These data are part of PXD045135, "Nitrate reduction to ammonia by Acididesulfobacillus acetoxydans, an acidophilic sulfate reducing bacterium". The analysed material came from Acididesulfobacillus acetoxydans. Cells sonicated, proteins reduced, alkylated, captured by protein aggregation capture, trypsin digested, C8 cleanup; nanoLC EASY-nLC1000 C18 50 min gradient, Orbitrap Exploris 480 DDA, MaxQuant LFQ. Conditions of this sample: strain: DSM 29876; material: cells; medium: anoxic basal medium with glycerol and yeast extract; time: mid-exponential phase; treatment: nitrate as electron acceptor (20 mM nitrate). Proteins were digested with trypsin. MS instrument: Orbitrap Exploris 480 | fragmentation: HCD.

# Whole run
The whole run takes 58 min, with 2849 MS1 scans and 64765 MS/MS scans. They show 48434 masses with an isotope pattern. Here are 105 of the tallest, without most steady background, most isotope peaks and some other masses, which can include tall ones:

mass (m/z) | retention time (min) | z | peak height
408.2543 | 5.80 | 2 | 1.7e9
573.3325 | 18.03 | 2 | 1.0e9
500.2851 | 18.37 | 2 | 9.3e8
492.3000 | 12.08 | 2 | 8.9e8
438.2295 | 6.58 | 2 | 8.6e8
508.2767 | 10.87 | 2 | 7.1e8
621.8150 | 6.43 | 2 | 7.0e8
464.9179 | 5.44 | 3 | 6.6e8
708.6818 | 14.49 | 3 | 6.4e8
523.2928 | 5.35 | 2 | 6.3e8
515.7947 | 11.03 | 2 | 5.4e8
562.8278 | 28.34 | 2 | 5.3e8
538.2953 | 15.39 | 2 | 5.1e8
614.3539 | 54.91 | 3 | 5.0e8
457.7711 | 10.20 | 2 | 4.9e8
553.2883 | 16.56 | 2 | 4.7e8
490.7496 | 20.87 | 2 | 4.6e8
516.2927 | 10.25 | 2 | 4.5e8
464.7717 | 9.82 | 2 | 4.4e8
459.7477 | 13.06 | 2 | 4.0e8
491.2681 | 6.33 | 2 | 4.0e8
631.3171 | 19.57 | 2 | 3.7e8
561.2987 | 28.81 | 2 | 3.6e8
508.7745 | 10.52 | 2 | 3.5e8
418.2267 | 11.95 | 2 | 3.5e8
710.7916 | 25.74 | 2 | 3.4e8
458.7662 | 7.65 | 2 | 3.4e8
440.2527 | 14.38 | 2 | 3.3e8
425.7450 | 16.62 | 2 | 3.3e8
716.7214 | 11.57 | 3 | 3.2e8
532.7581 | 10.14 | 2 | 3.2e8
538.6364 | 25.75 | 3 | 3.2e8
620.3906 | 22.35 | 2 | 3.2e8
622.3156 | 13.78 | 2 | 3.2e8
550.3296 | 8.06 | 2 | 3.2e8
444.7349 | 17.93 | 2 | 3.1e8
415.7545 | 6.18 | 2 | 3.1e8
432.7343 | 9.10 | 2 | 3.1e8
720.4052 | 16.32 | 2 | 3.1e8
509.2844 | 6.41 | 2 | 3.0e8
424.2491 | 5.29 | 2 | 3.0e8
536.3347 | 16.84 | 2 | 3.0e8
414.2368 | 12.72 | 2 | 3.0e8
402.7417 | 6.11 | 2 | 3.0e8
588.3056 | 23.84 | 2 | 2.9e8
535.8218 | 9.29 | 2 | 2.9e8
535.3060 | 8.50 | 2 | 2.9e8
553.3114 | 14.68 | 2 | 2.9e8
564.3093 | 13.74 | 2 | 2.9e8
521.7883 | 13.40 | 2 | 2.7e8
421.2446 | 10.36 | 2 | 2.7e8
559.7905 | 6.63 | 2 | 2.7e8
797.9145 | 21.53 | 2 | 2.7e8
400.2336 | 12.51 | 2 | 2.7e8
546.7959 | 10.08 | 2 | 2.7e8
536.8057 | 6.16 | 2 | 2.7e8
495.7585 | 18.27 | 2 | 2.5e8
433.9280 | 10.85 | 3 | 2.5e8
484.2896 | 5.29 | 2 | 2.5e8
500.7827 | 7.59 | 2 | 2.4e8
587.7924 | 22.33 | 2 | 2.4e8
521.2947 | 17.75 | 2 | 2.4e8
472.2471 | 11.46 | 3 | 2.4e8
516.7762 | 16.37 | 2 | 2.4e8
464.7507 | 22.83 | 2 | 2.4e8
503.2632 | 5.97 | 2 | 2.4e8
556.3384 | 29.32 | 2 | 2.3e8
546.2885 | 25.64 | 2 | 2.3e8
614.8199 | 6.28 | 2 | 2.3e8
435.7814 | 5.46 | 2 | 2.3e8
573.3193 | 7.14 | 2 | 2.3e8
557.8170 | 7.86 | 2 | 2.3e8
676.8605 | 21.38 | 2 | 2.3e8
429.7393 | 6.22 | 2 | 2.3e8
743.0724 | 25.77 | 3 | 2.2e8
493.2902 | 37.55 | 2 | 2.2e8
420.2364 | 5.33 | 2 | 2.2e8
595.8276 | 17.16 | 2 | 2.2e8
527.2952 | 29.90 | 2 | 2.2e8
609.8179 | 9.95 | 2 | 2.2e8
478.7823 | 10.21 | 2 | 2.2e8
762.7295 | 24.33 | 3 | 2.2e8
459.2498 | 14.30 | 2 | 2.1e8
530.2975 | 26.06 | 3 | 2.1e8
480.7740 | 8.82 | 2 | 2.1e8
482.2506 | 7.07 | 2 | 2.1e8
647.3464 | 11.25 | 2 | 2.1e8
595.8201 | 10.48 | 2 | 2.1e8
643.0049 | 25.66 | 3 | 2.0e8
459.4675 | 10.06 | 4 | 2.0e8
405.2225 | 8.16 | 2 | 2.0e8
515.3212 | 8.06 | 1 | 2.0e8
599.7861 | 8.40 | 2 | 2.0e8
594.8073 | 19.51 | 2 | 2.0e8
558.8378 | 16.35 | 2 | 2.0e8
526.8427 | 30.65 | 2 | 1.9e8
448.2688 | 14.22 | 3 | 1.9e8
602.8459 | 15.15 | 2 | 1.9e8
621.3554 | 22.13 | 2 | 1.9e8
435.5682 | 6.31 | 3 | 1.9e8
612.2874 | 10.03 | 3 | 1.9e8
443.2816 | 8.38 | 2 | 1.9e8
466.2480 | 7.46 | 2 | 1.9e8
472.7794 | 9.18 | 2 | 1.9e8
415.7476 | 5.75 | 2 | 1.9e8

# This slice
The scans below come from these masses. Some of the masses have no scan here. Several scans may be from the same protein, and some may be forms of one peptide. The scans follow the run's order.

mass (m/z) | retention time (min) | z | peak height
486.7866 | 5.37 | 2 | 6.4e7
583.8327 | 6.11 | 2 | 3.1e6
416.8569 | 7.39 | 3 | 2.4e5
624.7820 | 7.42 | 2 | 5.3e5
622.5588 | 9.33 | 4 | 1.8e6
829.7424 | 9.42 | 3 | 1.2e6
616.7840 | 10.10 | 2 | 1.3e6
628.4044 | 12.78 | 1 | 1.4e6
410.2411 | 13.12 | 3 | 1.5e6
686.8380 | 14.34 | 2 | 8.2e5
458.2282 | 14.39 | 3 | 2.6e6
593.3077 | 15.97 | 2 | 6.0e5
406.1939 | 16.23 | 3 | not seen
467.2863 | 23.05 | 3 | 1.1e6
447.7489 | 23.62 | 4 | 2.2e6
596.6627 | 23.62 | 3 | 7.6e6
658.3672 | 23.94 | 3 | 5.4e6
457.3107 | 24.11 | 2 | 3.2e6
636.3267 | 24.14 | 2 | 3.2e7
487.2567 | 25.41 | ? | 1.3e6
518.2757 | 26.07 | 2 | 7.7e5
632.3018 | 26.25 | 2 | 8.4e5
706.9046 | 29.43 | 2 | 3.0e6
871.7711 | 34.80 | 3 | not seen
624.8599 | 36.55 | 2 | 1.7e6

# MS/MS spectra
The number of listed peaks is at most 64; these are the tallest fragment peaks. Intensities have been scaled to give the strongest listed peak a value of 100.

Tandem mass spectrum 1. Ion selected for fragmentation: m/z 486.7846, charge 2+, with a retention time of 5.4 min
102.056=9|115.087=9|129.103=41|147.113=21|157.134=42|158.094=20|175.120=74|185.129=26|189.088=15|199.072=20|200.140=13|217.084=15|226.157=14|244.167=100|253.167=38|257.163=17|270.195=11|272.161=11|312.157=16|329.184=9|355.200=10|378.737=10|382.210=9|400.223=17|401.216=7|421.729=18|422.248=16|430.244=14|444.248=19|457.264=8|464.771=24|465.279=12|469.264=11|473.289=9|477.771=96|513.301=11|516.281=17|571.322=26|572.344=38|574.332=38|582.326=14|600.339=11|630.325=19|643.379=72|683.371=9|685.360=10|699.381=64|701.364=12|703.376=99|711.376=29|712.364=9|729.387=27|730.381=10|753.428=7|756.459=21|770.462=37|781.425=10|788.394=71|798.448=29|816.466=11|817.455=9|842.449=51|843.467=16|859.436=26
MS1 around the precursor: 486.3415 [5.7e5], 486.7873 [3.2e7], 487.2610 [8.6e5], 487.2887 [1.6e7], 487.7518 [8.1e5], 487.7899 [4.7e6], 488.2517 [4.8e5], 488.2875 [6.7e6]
Candidate sequences:
  IRETAQVR (99%)
Protein: Hexuronate transporter (DEACI_1743, A0A8S0WHB7)
Peak assignments: 102.056 imm E, 158.094 y(1)-NH3, 175.120 y(1), 253.167 b(2)-NH3, 257.163 y(2)-NH3, 270.195 b(2), 382.210 b(3)-NH3, 400.223 TAQV internal, 421.729 y(7)-NH3++, 430.244 y(7)++, 473.289 y(4), 571.322 b(5), 574.332 y(5), 685.360 y(6)-H2O, 699.381 b(6), 703.376 y(6), 781.425 b(7)-NH3, 798.448 b(7), 842.449 y(7)-NH3
Looks chimeric with: LASANGPTGGK [z=2] - 147.113 y(1), 185.129 b(2), 272.161 b(3), 516.281 y(6), 630.325 y(7), 701.364 y(8), 712.364 b(8), 788.394 y(9), 859.436 y(10)

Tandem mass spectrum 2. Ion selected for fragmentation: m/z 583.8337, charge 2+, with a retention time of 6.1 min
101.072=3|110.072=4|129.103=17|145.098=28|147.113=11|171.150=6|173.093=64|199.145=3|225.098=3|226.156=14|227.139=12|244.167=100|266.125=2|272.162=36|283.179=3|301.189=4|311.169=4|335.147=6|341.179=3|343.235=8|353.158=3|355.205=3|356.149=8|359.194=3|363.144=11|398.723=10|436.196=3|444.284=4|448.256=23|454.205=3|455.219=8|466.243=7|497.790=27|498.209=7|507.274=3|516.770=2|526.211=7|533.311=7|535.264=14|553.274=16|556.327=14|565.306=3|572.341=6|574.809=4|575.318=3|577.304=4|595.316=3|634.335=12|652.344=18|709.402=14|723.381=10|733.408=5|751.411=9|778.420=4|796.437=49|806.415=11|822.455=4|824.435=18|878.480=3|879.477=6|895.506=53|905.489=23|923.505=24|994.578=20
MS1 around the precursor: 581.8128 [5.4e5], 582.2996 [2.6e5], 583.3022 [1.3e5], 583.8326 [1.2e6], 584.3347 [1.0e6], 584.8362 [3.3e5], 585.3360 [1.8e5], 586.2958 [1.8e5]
Candidate sequences:
  TAVVSHQTVPK (99%)
Protein: Stage 0 sporulation protein A homolog (DEACI_0141, A0A8S0Y1J3)
Peak assignments: 101.072 imm Q, 110.072 imm H, 129.103 y(1)-H2O, 145.098 a(2), 147.113 y(1), 171.150 VV-CO internal, 173.093 b(2), 199.145 VV internal, 225.098 SH internal, 226.156 y(2)-H2O, 227.139 y(2)-NH3, 244.167 y(2), 266.125 HQ internal, 272.162 b(3), 335.147 SHQ-H2O internal, 343.235 y(3), 353.158 SHQ internal, 355.205 y(6)++, 398.723 y(7)++, 444.284 y(4), 448.256 y(8)++, 454.205 SHQT internal, 466.243 HQTV internal, 497.790 y(9)++, 533.311 y(10)++, 572.341 y(5), 575.318 precursor-NH3++, 709.402 y(6), 723.381 b(7), 778.420 y(7)-H2O, 796.437 y(7), 806.415 b(8)-H2O, 824.435 b(8), 878.480 y(8)-NH3, 895.506 y(8), 905.489 b(9)-H2O, 923.505 b(9), 994.578 y(9)

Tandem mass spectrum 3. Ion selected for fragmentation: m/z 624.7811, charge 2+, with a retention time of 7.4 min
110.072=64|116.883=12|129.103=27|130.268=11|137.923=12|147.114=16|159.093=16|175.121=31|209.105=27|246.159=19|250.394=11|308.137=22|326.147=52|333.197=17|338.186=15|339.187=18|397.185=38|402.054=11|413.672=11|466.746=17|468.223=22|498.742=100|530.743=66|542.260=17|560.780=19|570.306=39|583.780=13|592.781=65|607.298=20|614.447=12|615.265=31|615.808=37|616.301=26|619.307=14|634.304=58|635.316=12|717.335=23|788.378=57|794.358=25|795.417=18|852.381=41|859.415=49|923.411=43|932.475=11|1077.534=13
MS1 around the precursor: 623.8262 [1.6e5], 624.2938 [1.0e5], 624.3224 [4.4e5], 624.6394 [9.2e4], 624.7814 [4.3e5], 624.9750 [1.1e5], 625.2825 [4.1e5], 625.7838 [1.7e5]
Candidate sequences:
  TSHAAM(ox)PGM(ox)WK (99%)
Protein: Hexuronate transporter (DEACI_1743, A0A8S0WHB7)
Peak assignments: 110.072 imm H, 129.103 y(1)-H2O, 147.114 y(1), 159.093 imm W, 308.137 b(6)++, 326.147 b(3), 333.197 y(2), 397.185 b(4), 468.223 b(5), 498.742 y(9)-CH4SO++, 530.743 y(9)++, 570.306 y(5)-CH4SO, 592.781 precursor-CH4SO++, 615.265 b(6), 634.304 y(5), 788.378 y(7)-CH4SO, 852.381 y(7), 859.415 y(8)-CH4SO, 923.411 y(8)

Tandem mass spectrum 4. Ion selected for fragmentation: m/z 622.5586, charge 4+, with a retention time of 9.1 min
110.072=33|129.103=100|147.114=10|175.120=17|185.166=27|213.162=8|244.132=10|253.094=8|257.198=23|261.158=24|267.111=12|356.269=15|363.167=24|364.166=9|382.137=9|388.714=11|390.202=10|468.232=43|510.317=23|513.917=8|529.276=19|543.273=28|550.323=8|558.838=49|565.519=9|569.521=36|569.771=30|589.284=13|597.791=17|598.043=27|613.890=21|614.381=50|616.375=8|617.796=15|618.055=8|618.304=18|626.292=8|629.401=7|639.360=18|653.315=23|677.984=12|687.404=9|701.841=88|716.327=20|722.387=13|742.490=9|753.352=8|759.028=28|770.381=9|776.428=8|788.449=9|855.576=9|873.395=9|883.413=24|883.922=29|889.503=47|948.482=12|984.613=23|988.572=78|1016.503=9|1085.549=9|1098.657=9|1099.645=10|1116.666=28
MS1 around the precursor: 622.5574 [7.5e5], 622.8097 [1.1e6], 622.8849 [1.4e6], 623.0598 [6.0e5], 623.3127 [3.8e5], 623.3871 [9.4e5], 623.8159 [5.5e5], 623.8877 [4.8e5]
Candidate sequences:
  VLKDHEPEHPAAEEEHEHVVR (99%)
Protein: Ribosome hibernation promoting factor (hpf, A0A8S0XUT2)
Peak assignments: 110.072 imm H, 175.120 y(1), 185.166 a(2), 213.162 b(2), 364.166 HEP internal, 382.137 DHE internal, 388.714 y(6)++, 468.232 y(12)+++, 510.317 y(4), 513.917 y(13)+++, 543.273 b(9)++, 569.521 y(19)++++, 569.771 y(19)++++ M+1, 589.284 y(15)+++, 597.791 y(20)++++, 598.043 y(20)++++ M+1, 617.796 y(10)++, 618.055 precursor-H2O++++, 618.304 precursor-NH3++++, 639.360 y(5), 653.315 y(11)++, 677.984 y(17)+++, 701.841 y(12)++, 716.327 y(18)+++, 722.387 b(6), 759.028 y(19)+++, 770.381 y(13)++, 776.428 y(6), 883.413 y(15)++, 883.922 y(15)++ M+1, 948.482 b(8), 1016.503 y(8)-H2O, 1085.549 b(9)
Looks chimeric with: KKVTTALLENK [z=2] - 147.114 y(1), 257.198 b(2), 261.158 y(2), 356.269 b(3), 390.202 y(3), 629.401 b(6), 687.404 y(6), 742.490 b(7), 855.576 b(8), 889.503 y(8), 984.613 b(9), 988.572 y(9), 1098.657 b(10), 1116.666 y(10)

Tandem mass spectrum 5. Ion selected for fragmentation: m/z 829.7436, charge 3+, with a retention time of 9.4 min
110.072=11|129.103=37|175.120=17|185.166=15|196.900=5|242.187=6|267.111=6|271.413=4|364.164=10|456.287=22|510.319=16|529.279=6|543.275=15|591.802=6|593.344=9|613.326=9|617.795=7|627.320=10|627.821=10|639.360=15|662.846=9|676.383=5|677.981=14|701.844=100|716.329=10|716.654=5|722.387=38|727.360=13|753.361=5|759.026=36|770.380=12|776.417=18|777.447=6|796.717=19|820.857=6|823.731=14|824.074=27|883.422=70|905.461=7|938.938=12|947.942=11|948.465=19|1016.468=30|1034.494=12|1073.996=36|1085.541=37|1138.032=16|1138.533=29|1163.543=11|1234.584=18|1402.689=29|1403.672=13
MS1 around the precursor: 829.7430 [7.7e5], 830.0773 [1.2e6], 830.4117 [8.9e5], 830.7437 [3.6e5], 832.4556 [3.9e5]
The same neutral mass as scan 4, at another charge and at about the same time. The peaks in common include that scan's y(5), y(6), y(10)++, y(12)++, y(13)++, y(15)++, y(18)+++ and y(19)+++.
Candidate sequences:
  VLKDHEPEHPAAEEEHEHVVR (99%)
Protein: Ribosome hibernation promoting factor (hpf, A0A8S0XUT2)
Peak assignments: 110.072 imm H, 175.120 y(1), 185.166 a(2), 242.187 LK internal, 267.111 HE internal, 364.164 HEP internal, 456.287 b(4), 510.319 y(4), 543.275 b(9)++, 591.802 b(10)++, 593.344 b(5), 617.795 y(10)++, 627.320 b(11)++, 627.821 b(11)++ M+1, 639.360 y(5), 662.846 b(12)++, 701.844 y(12)++, 716.329 y(18)+++, 722.387 b(6), 727.360 b(13)++, 759.026 y(19)+++, 770.380 y(13)++, 776.417 y(6), 796.717 y(20)+++, 823.731 precursor-H2O+++, 824.074 precursor-NH3+++, 883.422 y(15)++, 905.461 y(7), 938.938 y(16)-H2O++, 947.942 y(16)++, 1016.468 y(17)++, 1034.494 y(8), 1073.996 y(18)++, 1085.541 b(9), 1138.032 y(19)++, 1138.533 y(19)++ M+1, 1163.543 y(9), 1234.584 y(10), 1402.689 y(12)

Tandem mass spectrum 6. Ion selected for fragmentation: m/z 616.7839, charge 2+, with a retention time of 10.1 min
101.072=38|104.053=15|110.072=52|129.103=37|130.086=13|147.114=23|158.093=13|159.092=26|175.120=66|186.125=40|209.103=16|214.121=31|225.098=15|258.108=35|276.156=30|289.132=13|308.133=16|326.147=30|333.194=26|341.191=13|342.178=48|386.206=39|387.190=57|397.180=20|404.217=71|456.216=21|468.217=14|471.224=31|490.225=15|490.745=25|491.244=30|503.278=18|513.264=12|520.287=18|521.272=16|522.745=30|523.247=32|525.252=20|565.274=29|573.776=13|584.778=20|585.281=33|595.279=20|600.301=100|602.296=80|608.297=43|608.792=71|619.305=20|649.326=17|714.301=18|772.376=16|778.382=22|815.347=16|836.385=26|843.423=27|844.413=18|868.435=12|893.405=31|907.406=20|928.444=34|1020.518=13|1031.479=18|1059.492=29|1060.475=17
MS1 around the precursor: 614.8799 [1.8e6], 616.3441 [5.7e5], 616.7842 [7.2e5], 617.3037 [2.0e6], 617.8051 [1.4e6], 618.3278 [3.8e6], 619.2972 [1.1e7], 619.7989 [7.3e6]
Against scan 3, this peptide measures about 15.99 Da lighter. Shared peaks include that scan's b(3), b(4), b(5), y(1) and y(2). Shifted by that mass, divided by the ion's charge: that scan's y(7) to 836.385, y(9)++ to 522.745.
Candidate sequences:
  TSHAAMPGM(ox)WK (70%)
  TSHAAM(ox)PGMWK (30%)
Protein: Hexuronate transporter (DEACI_1743, A0A8S0WHB7)
Peak assignments (first sequence): 104.053 imm M, 110.072 imm H, 129.103 y(1)-H2O, 130.086 y(1)-NH3, 147.114 y(1), 159.092 imm W, 308.133 b(3)-H2O, 326.147 b(3), 333.194 y(2), 397.180 b(4), 468.217 b(5), 490.745 y(9)-CH4SO++, 491.244 y(9)-CH4SO++ M+1, 522.745 y(9)++, 523.247 y(9)++ M+1, 836.385 y(7), 843.423 y(8)-CH4SO

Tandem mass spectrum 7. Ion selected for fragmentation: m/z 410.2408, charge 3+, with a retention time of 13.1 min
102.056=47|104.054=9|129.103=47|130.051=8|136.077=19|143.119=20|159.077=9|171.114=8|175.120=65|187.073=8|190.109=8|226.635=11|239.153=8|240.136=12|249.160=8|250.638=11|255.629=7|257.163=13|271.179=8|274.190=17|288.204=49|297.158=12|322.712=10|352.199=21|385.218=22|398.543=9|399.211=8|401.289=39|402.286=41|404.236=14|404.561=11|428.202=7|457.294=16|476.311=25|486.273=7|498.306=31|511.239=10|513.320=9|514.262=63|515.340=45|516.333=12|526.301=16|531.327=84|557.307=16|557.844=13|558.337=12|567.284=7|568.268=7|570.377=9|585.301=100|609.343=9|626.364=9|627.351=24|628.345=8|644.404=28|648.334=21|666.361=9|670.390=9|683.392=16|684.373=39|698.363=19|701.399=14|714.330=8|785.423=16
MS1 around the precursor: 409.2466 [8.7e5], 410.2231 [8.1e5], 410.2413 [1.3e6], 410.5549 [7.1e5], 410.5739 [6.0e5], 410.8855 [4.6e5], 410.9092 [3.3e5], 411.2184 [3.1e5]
Candidate sequences:
  RLDEALEKVR (99%)
Protein: Stage 0 sporulation protein A homolog (DEACI_0141, A0A8S0Y1J3)
Peak assignments: 102.056 imm E, 175.120 y(1), 257.163 y(2)-NH3, 274.190 y(2), 322.712 y(5)++, 385.218 b(3), 402.286 y(3), 404.236 precursor-H2O+++, 404.561 precursor-NH3+++, 486.273 a(4), 513.320 y(4)-H2O, 514.262 b(4), 531.327 y(4), 557.307 a(5), 567.284 b(5)-H2O, 568.268 b(5)-NH3, 585.301 b(5), 644.404 y(5)

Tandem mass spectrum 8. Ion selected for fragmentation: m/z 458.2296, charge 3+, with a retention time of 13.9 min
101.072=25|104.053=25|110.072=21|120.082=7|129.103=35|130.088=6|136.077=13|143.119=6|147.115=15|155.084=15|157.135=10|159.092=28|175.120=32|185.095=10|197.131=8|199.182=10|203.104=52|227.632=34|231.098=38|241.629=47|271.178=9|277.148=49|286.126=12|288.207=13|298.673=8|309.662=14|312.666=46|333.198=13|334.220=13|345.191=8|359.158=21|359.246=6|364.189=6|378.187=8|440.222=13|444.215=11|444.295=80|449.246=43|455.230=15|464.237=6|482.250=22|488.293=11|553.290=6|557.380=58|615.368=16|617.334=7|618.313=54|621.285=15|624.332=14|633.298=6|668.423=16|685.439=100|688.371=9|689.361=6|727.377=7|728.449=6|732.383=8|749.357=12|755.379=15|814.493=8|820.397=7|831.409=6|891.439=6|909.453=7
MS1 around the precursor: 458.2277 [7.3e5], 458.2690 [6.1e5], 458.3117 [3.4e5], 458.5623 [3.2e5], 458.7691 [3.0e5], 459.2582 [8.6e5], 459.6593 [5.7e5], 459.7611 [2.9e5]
Candidate sequences:
  RTSHAAMPGMWK (99%)
Protein: Hexuronate transporter (DEACI_1743, A0A8S0WHB7)
Peak assignments: 104.053 imm M, 110.072 imm H, 129.103 y(1)-H2O, 130.088 y(1)-NH3, 147.115 y(1), 159.092 imm W, 241.629 b(4)++, 277.148 b(5)++, 286.126 MPG internal, 309.662 y(5)++, 312.666 b(6)++, 333.198 y(2), 345.191 b(3), 378.187 b(7)++, 455.230 b(9)++, 464.237 y(3), 482.250 b(4), 553.290 b(5), 618.313 y(5), 624.332 b(6), 727.377 a(7), 749.357 y(6), 755.379 b(7), 820.397 y(7), 891.439 y(8), 909.453 b(9)
Looks chimeric with: TEQIGVIR [z=2] - 175.120 y(1), 231.098 b(2), 288.207 y(2), 359.158 b(3), 444.295 y(4), 557.380 y(5), 685.439 y(6)

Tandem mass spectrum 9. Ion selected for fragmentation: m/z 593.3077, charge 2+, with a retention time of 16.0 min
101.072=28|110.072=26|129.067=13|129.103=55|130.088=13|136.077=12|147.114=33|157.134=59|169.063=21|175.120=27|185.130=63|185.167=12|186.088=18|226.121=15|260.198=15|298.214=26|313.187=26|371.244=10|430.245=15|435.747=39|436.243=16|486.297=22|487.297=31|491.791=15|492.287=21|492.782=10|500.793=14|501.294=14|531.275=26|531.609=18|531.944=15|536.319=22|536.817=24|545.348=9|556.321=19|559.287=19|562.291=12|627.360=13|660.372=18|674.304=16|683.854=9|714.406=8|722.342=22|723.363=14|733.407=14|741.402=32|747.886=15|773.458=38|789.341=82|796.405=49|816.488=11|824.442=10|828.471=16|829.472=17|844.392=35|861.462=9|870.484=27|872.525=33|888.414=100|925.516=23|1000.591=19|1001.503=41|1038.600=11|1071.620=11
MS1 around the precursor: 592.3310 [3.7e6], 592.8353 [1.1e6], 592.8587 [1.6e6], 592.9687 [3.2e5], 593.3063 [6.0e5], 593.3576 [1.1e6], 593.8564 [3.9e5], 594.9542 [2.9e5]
Candidate sequences:
  ALIVDDESPAR (90%)
Protein: Stage 0 sporulation protein A homolog (DEACI_0141, A0A8S0Y1J3)
Peak assignments: 157.134 a(2), 175.120 y(1), 185.130 b(2), 298.214 b(3), 430.245 y(4), 559.287 y(5), 789.341 y(7), 888.414 y(8), 1001.503 y(9)
Looks chimeric with: LAQVLDRELK [z=2] - 147.114 y(1), 260.198 y(2), 313.187 b(3), 545.348 y(4), 660.372 y(5), 773.458 y(6), 872.525 y(7), 925.516 b(8), 1000.591 y(8), 1038.600 b(9), 1071.620 y(9)

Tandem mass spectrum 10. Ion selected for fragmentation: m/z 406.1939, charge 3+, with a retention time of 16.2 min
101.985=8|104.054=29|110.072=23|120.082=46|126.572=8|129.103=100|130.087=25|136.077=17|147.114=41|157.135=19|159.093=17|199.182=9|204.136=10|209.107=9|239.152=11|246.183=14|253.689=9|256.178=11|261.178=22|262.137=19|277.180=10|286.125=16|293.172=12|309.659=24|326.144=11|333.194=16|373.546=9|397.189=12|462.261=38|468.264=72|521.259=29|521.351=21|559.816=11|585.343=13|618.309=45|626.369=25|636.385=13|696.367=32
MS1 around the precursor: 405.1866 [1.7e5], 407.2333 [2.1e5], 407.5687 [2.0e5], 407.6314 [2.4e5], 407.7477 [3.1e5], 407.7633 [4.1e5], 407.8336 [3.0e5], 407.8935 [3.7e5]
Against scan 3, the neutral mass is about 31.99 Da lighter. The peaks in common include scan 3's b(3), b(4), y(1) and y(2).
Candidate sequences:
  TSHAAMPGMWK (99%)
Protein: Hexuronate transporter (DEACI_1743, A0A8S0WHB7)
Peak assignments: 104.054 imm M, 110.072 imm H, 129.103 y(1)-H2O, 130.087 y(1)-NH3, 147.114 y(1), 159.093 imm W, 286.125 MPG internal, 309.659 y(5)++, 326.144 b(3), 333.194 y(2), 397.189 b(4), 521.259 y(4), 618.309 y(5)

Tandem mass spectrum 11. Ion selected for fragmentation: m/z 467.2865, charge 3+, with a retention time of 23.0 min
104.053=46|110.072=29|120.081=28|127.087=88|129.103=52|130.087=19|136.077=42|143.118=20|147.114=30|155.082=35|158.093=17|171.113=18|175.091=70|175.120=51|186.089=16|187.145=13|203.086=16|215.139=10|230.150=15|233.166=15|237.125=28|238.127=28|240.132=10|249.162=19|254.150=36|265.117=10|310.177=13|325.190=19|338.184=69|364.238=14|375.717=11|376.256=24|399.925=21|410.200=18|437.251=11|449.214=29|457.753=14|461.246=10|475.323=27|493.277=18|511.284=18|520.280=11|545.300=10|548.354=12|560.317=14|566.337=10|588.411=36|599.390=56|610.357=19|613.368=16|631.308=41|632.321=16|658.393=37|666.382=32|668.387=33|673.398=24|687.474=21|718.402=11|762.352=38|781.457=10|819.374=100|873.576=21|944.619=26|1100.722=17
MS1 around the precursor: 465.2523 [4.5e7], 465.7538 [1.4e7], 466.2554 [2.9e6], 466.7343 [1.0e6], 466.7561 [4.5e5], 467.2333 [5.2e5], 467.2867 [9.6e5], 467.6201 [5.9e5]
Candidate sequences:
  AMPGVASVVLVTKK (99%)
Protein: Cell division protein FtsX (DEACI_0328, A0A8S0WVL9)
Peak assignments: 104.053 imm M, 129.103 y(1)-H2O, 130.087 y(1)-NH3, 147.114 y(1), 175.091 a(2), 203.086 b(2), 254.150 PGV internal, 325.190 PGVA internal, 376.256 y(3), 399.925 y(12)+++, 475.323 y(4), 588.411 y(5), 599.390 y(12)++, 687.474 y(6), 873.576 y(8), 944.619 y(9), 1100.722 y(11)

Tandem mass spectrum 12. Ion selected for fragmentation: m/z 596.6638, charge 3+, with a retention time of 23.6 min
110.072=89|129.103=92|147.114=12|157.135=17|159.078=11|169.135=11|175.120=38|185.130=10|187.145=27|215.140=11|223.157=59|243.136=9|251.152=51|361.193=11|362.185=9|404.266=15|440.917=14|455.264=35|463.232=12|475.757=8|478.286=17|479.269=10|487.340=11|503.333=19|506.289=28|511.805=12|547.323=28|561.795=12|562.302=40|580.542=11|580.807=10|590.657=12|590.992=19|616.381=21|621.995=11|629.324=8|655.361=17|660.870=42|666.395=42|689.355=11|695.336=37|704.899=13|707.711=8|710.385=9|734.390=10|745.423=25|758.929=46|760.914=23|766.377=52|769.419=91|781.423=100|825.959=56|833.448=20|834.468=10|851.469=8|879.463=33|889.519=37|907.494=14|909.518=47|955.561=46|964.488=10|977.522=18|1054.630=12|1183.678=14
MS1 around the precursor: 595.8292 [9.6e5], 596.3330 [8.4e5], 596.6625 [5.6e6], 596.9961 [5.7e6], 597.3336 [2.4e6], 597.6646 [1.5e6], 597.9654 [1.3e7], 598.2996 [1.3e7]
Candidate sequences:
  HIEVTDALKDYVTKR (99%)
Protein: Ribosome hibernation promoting factor (hpf, A0A8S0XUT2)
Peak assignments: 110.072 imm H, 157.135 AL-CO internal, 175.120 y(1), 185.130 AL internal, 215.140 IE-CO internal, 223.157 a(2), 243.136 IE internal, 251.152 b(2), 362.185 b(3)-H2O, 404.266 y(3), 455.264 y(7)++, 479.269 b(4), 503.333 y(4), 511.805 y(8)++, 547.323 y(9)++, 561.795 b(10)++, 562.302 b(5)-H2O, 590.657 precursor-H2O+++, 590.992 precursor-NH3+++, 655.361 y(11)++, 666.395 y(5), 695.336 b(6), 704.899 y(12)++, 734.390 b(13)-H2O++, 760.914 y(13)-NH3++, 766.377 b(7), 769.419 y(13)++, 781.423 y(6), 825.959 y(14)++, 851.469 a(8), 879.463 b(8), 909.518 y(7)
Looks chimeric with: TGIPVHEVPLEEALKR [z=3] - 159.078 b(2), 487.340 y(4), 616.381 y(5), 745.423 y(6), 955.561 y(8), 1054.630 y(9), 1183.678 y(10)

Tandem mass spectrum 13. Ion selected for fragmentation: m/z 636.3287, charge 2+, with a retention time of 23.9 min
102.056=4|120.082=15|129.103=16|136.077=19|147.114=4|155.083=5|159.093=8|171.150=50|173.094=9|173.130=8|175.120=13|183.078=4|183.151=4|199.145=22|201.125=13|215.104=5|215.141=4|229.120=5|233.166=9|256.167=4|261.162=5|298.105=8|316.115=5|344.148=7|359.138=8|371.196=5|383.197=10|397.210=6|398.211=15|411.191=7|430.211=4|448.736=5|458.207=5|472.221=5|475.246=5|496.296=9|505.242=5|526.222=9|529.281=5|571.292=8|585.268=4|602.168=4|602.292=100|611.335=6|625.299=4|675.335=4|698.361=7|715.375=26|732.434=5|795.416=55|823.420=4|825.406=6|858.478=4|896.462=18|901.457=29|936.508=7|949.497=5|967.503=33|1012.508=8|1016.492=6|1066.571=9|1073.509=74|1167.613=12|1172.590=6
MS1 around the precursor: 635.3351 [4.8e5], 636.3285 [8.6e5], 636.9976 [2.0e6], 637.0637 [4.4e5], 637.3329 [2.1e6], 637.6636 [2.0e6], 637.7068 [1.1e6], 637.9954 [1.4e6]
Candidate sequences:
  VVGDWLPSNER (99%)
Protein: Hexuronate transporter (DEACI_1743, A0A8S0WHB7)
Peak assignments: 102.056 imm E, 159.093 imm W, 171.150 a(2), 175.120 y(1), 199.145 b(2), 256.167 b(3), 359.138 GDW internal, 371.196 b(4), 458.207 VGDW internal, 472.221 GDWL internal, 505.242 y(4), 585.268 y(5)-NH3, 602.292 y(5), 698.361 y(6)-NH3, 715.375 y(6), 901.457 y(7), 1016.492 y(8), 1073.509 y(9), 1172.590 y(10)
Looks chimeric with: EADIDVVTVATPSDLHAR [z=3] - 316.115 b(3), 611.335 y(5), 795.416 y(7), 896.462 y(8), 967.503 y(9), 1066.571 y(10), 1167.613 y(11)

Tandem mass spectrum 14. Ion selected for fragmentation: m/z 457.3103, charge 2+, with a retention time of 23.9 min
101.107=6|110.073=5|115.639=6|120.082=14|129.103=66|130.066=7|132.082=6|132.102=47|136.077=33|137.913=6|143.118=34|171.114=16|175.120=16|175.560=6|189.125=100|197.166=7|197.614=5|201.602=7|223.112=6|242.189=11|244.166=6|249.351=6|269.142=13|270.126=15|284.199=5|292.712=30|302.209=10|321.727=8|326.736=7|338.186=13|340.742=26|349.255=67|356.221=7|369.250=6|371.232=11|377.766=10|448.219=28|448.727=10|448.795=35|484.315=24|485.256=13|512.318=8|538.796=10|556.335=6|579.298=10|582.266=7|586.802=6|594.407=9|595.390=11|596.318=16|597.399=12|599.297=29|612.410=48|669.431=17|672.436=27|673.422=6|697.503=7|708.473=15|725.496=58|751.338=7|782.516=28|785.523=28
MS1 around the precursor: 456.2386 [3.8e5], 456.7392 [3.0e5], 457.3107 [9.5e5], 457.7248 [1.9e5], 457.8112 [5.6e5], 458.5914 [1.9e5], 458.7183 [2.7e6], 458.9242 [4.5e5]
Candidate sequences:
  KLKEILGL (99%)
Protein: Stage 0 sporulation protein A homolog (DEACI_0141, A0A8S0Y1J3)
Peak assignments: 101.107 a(1), 132.102 y(1), 171.114 y(2)-H2O, 189.125 y(2), 242.189 b(2), 284.199 y(3)-H2O, 302.209 y(3), 356.221 EIL internal, 371.232 LKE internal, 448.795 precursor-NH3++, 484.315 LKEI internal, 594.407 b(5)-H2O, 595.390 b(5)-NH3, 612.410 b(5), 672.436 y(6), 697.503 a(6), 708.473 b(6)-NH3, 725.496 b(6), 782.516 b(7), 785.523 y(7)

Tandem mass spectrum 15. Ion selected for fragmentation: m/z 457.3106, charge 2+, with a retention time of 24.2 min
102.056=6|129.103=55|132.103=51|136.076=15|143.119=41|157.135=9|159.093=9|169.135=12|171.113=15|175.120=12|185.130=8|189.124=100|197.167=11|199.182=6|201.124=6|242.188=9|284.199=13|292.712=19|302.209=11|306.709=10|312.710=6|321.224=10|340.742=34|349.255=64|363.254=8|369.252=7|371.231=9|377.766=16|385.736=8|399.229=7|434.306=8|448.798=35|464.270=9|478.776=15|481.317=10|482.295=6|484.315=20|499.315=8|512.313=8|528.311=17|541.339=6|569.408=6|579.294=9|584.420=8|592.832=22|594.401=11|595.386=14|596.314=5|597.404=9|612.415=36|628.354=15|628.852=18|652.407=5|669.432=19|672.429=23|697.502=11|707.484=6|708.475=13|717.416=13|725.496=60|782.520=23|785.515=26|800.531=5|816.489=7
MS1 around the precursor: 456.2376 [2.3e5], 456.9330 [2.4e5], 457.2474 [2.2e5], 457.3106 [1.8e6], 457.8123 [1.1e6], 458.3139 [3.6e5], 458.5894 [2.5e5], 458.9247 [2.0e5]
The same precursor as scan 14 and at about the same time. The peaks in common include that scan's b(5), b(6), b(7), y(1), y(2), y(3), y(6) and y(7).
Candidate sequences:
  KLKEILGL (99%)
Protein: Stage 0 sporulation protein A homolog (DEACI_0141, A0A8S0Y1J3)
Peak assignments: 102.056 imm E, 132.103 y(1), 171.113 y(2)-H2O, 189.124 y(2), 242.188 b(2), 284.199 y(3)-H2O, 302.209 y(3), 306.709 b(5)++, 363.254 b(6)++, 371.231 LKE internal, 448.798 precursor-NH3++, 481.317 b(4)-H2O, 482.295 b(4)-NH3, 484.315 LKEI internal, 584.420 a(5), 594.401 b(5)-H2O, 595.386 b(5)-NH3, 612.415 b(5), 672.429 y(6), 697.502 a(6), 707.484 b(6)-H2O, 708.475 b(6)-NH3, 725.496 b(6), 782.520 b(7), 785.515 y(7)

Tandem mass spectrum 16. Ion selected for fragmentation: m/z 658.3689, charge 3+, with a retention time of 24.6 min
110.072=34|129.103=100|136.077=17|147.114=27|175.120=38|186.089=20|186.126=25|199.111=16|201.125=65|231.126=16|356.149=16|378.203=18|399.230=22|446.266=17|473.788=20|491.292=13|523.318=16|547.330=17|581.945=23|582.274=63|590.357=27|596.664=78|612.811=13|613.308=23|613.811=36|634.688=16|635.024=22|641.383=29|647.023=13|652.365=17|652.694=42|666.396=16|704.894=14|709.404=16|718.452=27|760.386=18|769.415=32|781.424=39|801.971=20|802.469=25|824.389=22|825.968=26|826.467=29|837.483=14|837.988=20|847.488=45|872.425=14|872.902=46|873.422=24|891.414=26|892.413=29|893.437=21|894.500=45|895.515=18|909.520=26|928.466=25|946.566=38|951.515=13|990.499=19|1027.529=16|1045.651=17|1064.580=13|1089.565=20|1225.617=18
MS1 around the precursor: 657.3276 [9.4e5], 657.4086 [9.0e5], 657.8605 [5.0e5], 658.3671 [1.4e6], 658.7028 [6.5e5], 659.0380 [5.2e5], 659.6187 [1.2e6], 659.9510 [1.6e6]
Relative to scan 12, this peptide measures about 185.12 Da heavier. Recurring here: that scan's y(1), y(5), y(6), y(7), y(9)++, y(12)++, y(13)++ and y(14)++. Moved by the same mass: that scan's b(8) to 1064.580 (b(10) here).
Candidate sequences:
  GKHIEVTDALKDYVTKR (99%)
Protein: Ribosome hibernation promoting factor (hpf, A0A8S0XUT2)
Peak assignments: 110.072 imm H, 136.077 imm Y, 175.120 y(1), 186.126 b(2), 547.330 y(9)++, 596.664 y(15)+++, 652.365 precursor-H2O+++, 652.694 precursor-NH3+++, 666.396 y(5), 704.894 y(12)++, 769.415 y(13)++, 781.424 y(6), 825.968 y(14)++, 826.467 y(14)++ M+1, 894.500 y(15)++, 909.520 y(7), 1064.580 b(10)

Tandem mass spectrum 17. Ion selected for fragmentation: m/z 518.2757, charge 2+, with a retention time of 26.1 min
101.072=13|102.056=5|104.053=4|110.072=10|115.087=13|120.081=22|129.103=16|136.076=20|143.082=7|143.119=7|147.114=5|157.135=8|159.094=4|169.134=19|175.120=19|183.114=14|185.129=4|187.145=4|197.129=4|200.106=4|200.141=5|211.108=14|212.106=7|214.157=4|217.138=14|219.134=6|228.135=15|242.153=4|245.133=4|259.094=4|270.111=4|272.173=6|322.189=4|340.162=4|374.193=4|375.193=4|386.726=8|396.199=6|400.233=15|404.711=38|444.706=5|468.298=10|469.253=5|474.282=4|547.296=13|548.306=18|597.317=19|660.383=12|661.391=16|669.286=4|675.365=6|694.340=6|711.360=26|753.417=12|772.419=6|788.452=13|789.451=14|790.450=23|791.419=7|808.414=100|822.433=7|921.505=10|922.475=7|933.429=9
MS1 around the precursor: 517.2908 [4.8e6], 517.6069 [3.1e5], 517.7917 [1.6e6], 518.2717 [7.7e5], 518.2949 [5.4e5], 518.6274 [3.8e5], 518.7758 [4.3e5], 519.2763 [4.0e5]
Candidate sequences:
  LNPNQFFR (99%)
Protein: Stage 0 sporulation protein A homolog (DEACI_0141, A0A8S0Y1J3)
Peak assignments: 101.072 imm Q, 120.081 imm F, 175.120 y(1), 200.141 a(2), 211.108 b(2)-NH3, 228.135 b(2), 322.189 y(2), 340.162 PNQ internal, 396.199 y(6)-NH3++, 404.711 y(6)++, 469.253 y(3), 597.317 y(4), 694.340 y(5)-NH3, 711.360 y(5), 808.414 y(6)

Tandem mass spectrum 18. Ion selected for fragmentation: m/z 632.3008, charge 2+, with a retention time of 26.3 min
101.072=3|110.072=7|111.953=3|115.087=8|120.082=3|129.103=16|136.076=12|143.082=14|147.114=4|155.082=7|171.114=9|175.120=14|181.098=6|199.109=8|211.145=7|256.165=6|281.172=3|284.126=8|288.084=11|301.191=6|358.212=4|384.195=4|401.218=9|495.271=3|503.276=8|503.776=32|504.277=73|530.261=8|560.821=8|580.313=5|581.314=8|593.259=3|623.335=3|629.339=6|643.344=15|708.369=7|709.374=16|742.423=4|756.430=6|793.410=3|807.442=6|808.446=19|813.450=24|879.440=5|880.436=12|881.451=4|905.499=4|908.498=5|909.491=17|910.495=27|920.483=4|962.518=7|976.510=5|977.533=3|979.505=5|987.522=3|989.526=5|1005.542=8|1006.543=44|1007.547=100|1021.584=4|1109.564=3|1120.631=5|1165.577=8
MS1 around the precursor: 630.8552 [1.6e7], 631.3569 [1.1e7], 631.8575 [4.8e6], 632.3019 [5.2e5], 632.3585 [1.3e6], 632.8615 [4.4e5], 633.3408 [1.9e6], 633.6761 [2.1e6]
Candidate sequences:
  N(deam)GDYGLLEPER (98%)
Protein: Ribosome hibernation promoting factor (hpf, A0A8S0XUT2)
Peak assignments: 136.076 imm Y, 175.120 y(1), 288.084 b(3), 384.195 y(3)-NH3, 401.218 y(3), 530.261 y(4), 643.344 y(5), 756.430 y(6), 813.450 y(7), 976.510 y(8)

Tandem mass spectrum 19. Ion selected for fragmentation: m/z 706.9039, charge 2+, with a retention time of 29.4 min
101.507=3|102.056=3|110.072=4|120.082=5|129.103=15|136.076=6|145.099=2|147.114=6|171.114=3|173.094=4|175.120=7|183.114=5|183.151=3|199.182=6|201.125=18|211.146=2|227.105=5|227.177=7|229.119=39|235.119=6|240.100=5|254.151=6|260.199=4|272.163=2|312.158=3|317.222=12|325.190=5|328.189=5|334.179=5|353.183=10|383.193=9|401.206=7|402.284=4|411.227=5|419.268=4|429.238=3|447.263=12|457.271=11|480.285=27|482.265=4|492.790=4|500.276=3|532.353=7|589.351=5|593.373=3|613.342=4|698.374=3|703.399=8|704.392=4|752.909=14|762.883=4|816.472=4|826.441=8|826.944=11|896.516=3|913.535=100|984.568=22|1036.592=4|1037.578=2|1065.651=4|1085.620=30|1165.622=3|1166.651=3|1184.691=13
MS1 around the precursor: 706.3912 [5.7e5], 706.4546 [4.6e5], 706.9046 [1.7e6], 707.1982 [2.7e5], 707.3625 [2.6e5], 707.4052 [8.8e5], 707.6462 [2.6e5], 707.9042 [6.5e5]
Candidate sequences:
  VEVTAPINGMILR (99%)
Protein: Ribosome hibernation promoting factor (hpf, A0A8S0XUT2)
Peak assignments: 102.056 imm E, 145.099 TA-CO internal, 173.094 TA internal, 175.120 y(1), 183.151 PI-CO internal, 199.182 IL-CO internal, 201.125 a(2), 211.146 PI internal, 227.177 IL internal, 229.119 b(2), 254.151 VTA-H2O internal, 272.163 VTA internal, 325.190 PIN internal, 328.189 b(3), 401.206 EVTA internal, 411.227 b(4)-H2O, 429.238 b(4), 457.271 y(8)++, 482.265 b(5)-H2O, 492.790 y(9)++, 500.276 b(5), 589.351 y(5), 703.399 y(6), 816.472 y(7), 896.516 y(8)-NH3, 913.535 y(8), 984.568 y(9), 1085.620 y(10), 1184.691 y(11)

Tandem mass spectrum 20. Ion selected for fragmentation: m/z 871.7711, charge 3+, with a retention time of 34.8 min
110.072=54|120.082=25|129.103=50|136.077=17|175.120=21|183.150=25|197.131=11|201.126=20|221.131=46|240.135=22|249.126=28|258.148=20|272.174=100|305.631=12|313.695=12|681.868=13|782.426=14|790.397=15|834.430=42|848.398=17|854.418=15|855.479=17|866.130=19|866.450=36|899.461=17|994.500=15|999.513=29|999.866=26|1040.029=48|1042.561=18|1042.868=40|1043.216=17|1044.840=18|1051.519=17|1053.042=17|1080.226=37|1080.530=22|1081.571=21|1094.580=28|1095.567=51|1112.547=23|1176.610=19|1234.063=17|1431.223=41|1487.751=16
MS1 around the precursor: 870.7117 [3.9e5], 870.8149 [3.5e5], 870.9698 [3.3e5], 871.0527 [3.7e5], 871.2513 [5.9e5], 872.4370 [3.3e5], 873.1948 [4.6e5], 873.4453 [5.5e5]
Candidate sequences: no reliable match

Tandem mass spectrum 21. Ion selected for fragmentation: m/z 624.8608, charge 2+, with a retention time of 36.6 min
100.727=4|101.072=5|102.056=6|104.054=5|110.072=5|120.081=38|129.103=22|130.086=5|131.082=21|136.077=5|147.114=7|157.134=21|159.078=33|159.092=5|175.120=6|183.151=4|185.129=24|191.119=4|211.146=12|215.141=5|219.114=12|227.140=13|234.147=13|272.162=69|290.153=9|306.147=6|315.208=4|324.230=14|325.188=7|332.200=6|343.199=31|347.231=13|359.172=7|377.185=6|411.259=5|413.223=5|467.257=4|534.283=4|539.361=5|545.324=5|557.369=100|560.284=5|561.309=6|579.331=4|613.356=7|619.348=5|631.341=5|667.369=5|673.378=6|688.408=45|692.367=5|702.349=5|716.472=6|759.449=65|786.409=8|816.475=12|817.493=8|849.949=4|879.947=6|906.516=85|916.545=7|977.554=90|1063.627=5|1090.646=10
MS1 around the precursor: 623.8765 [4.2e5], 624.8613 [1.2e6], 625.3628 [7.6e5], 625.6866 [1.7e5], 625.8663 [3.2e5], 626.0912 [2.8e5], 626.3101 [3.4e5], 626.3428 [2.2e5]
Candidate sequences:
  SAIAFAMPLLSK (99%)
Protein: Hexuronate transporter (DEACI_1743, A0A8S0WHB7)
Peak assignments: 104.054 imm M, 120.081 imm F, 129.103 y(1)-H2O, 130.086 y(1)-NH3, 131.082 a(2), 147.114 y(1), 157.134 AI-CO internal, 159.078 b(2), 183.151 PL-CO internal, 185.129 AI internal, 191.119 AF-CO internal, 211.146 PL internal, 219.114 AF internal, 234.147 y(2), 272.162 b(3), 290.153 AFA internal, 324.230 PLL internal, 325.188 b(4)-H2O, 332.200 IAF internal, 343.199 b(4), 347.231 y(3), 413.223 AMPL internal, 539.361 y(5)-H2O, 557.369 y(5), 561.309 b(6), 688.408 y(6), 759.449 y(7), 906.516 y(8), 977.554 y(9), 1090.646 y(10)

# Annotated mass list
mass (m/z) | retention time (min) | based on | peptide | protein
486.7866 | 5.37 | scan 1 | IRETAQVR | Hexuronate transporter (A0A8S0WHB7)
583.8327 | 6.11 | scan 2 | TAVVSHQTVPK | Stage 0 sporulation protein A homolog (A0A8S0Y1J3)
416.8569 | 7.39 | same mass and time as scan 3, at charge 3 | TSHAAM(ox)PGM(ox)WK | Hexuronate transporter (A0A8S0WHB7)
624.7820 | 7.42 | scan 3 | TSHAAM(ox)PGM(ox)WK | Hexuronate transporter (A0A8S0WHB7)
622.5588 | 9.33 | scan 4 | VLKDHEPEHPAAEEEHEHVVR | hpf
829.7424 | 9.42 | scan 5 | VLKDHEPEHPAAEEEHEHVVR | hpf
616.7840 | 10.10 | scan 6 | TSHAAMPGM(ox)WK (site uncertain) | Hexuronate transporter (A0A8S0WHB7)
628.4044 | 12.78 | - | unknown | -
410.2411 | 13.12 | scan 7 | RLDEALEKVR | Stage 0 sporulation protein A homolog (A0A8S0Y1J3)
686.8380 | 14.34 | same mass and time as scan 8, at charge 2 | RTSHAAMPGMWK | Hexuronate transporter (A0A8S0WHB7)
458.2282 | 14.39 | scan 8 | RTSHAAMPGMWK | Hexuronate transporter (A0A8S0WHB7)
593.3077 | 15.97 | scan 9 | ALIVDDESPAR | Stage 0 sporulation protein A homolog (A0A8S0Y1J3)
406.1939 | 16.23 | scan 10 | TSHAAMPGMWK | Hexuronate transporter (A0A8S0WHB7)
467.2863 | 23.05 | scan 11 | AMPGVASVVLVTKK | Cell division protein FtsX (A0A8S0WVL9)
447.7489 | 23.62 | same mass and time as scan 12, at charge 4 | HIEVTDALKDYVTKR | hpf
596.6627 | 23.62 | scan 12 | HIEVTDALKDYVTKR | hpf
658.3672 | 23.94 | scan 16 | GKHIEVTDALKDYVTKR | hpf
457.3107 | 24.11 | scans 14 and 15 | KLKEILGL | Stage 0 sporulation protein A homolog (A0A8S0Y1J3)
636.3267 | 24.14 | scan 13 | VVGDWLPSNER | Hexuronate transporter (A0A8S0WHB7)
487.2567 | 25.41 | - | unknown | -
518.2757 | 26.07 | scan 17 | LNPNQFFR | Stage 0 sporulation protein A homolog (A0A8S0Y1J3)
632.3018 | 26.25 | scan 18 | N(deam)GDYGLLEPER | hpf
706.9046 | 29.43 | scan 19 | VEVTAPINGMILR | hpf
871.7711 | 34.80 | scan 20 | unknown | -
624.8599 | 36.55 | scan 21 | SAIAFAMPLLSK | Hexuronate transporter (A0A8S0WHB7)

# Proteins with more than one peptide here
- Scans 1, 3, 6, 8, 10, 13 and 21: 5 peptides of Hexuronate transporter (DEACI_1743, A0A8S0WHB7). These scans cover residues 29-40, 124-134, 205-212 and 222-233 of its 442 residues.
- Scans 2, 7, 9, 14, 15 and 17: 5 peptides of Stage 0 sporulation protein A homolog (DEACI_0141, A0A8S0Y1J3). These scans cover residues 5-15, 109-118, 123-133, 194-201 and 245-252 of its 252 residues.
- Scans 4, 5, 12, 16, 18 and 19: 5 peptides of Ribosome hibernation promoting factor (hpf, A0A8S0XUT2). These scans cover residues 7-23, 50-62, 100-120 and 164-174 of its 174 residues.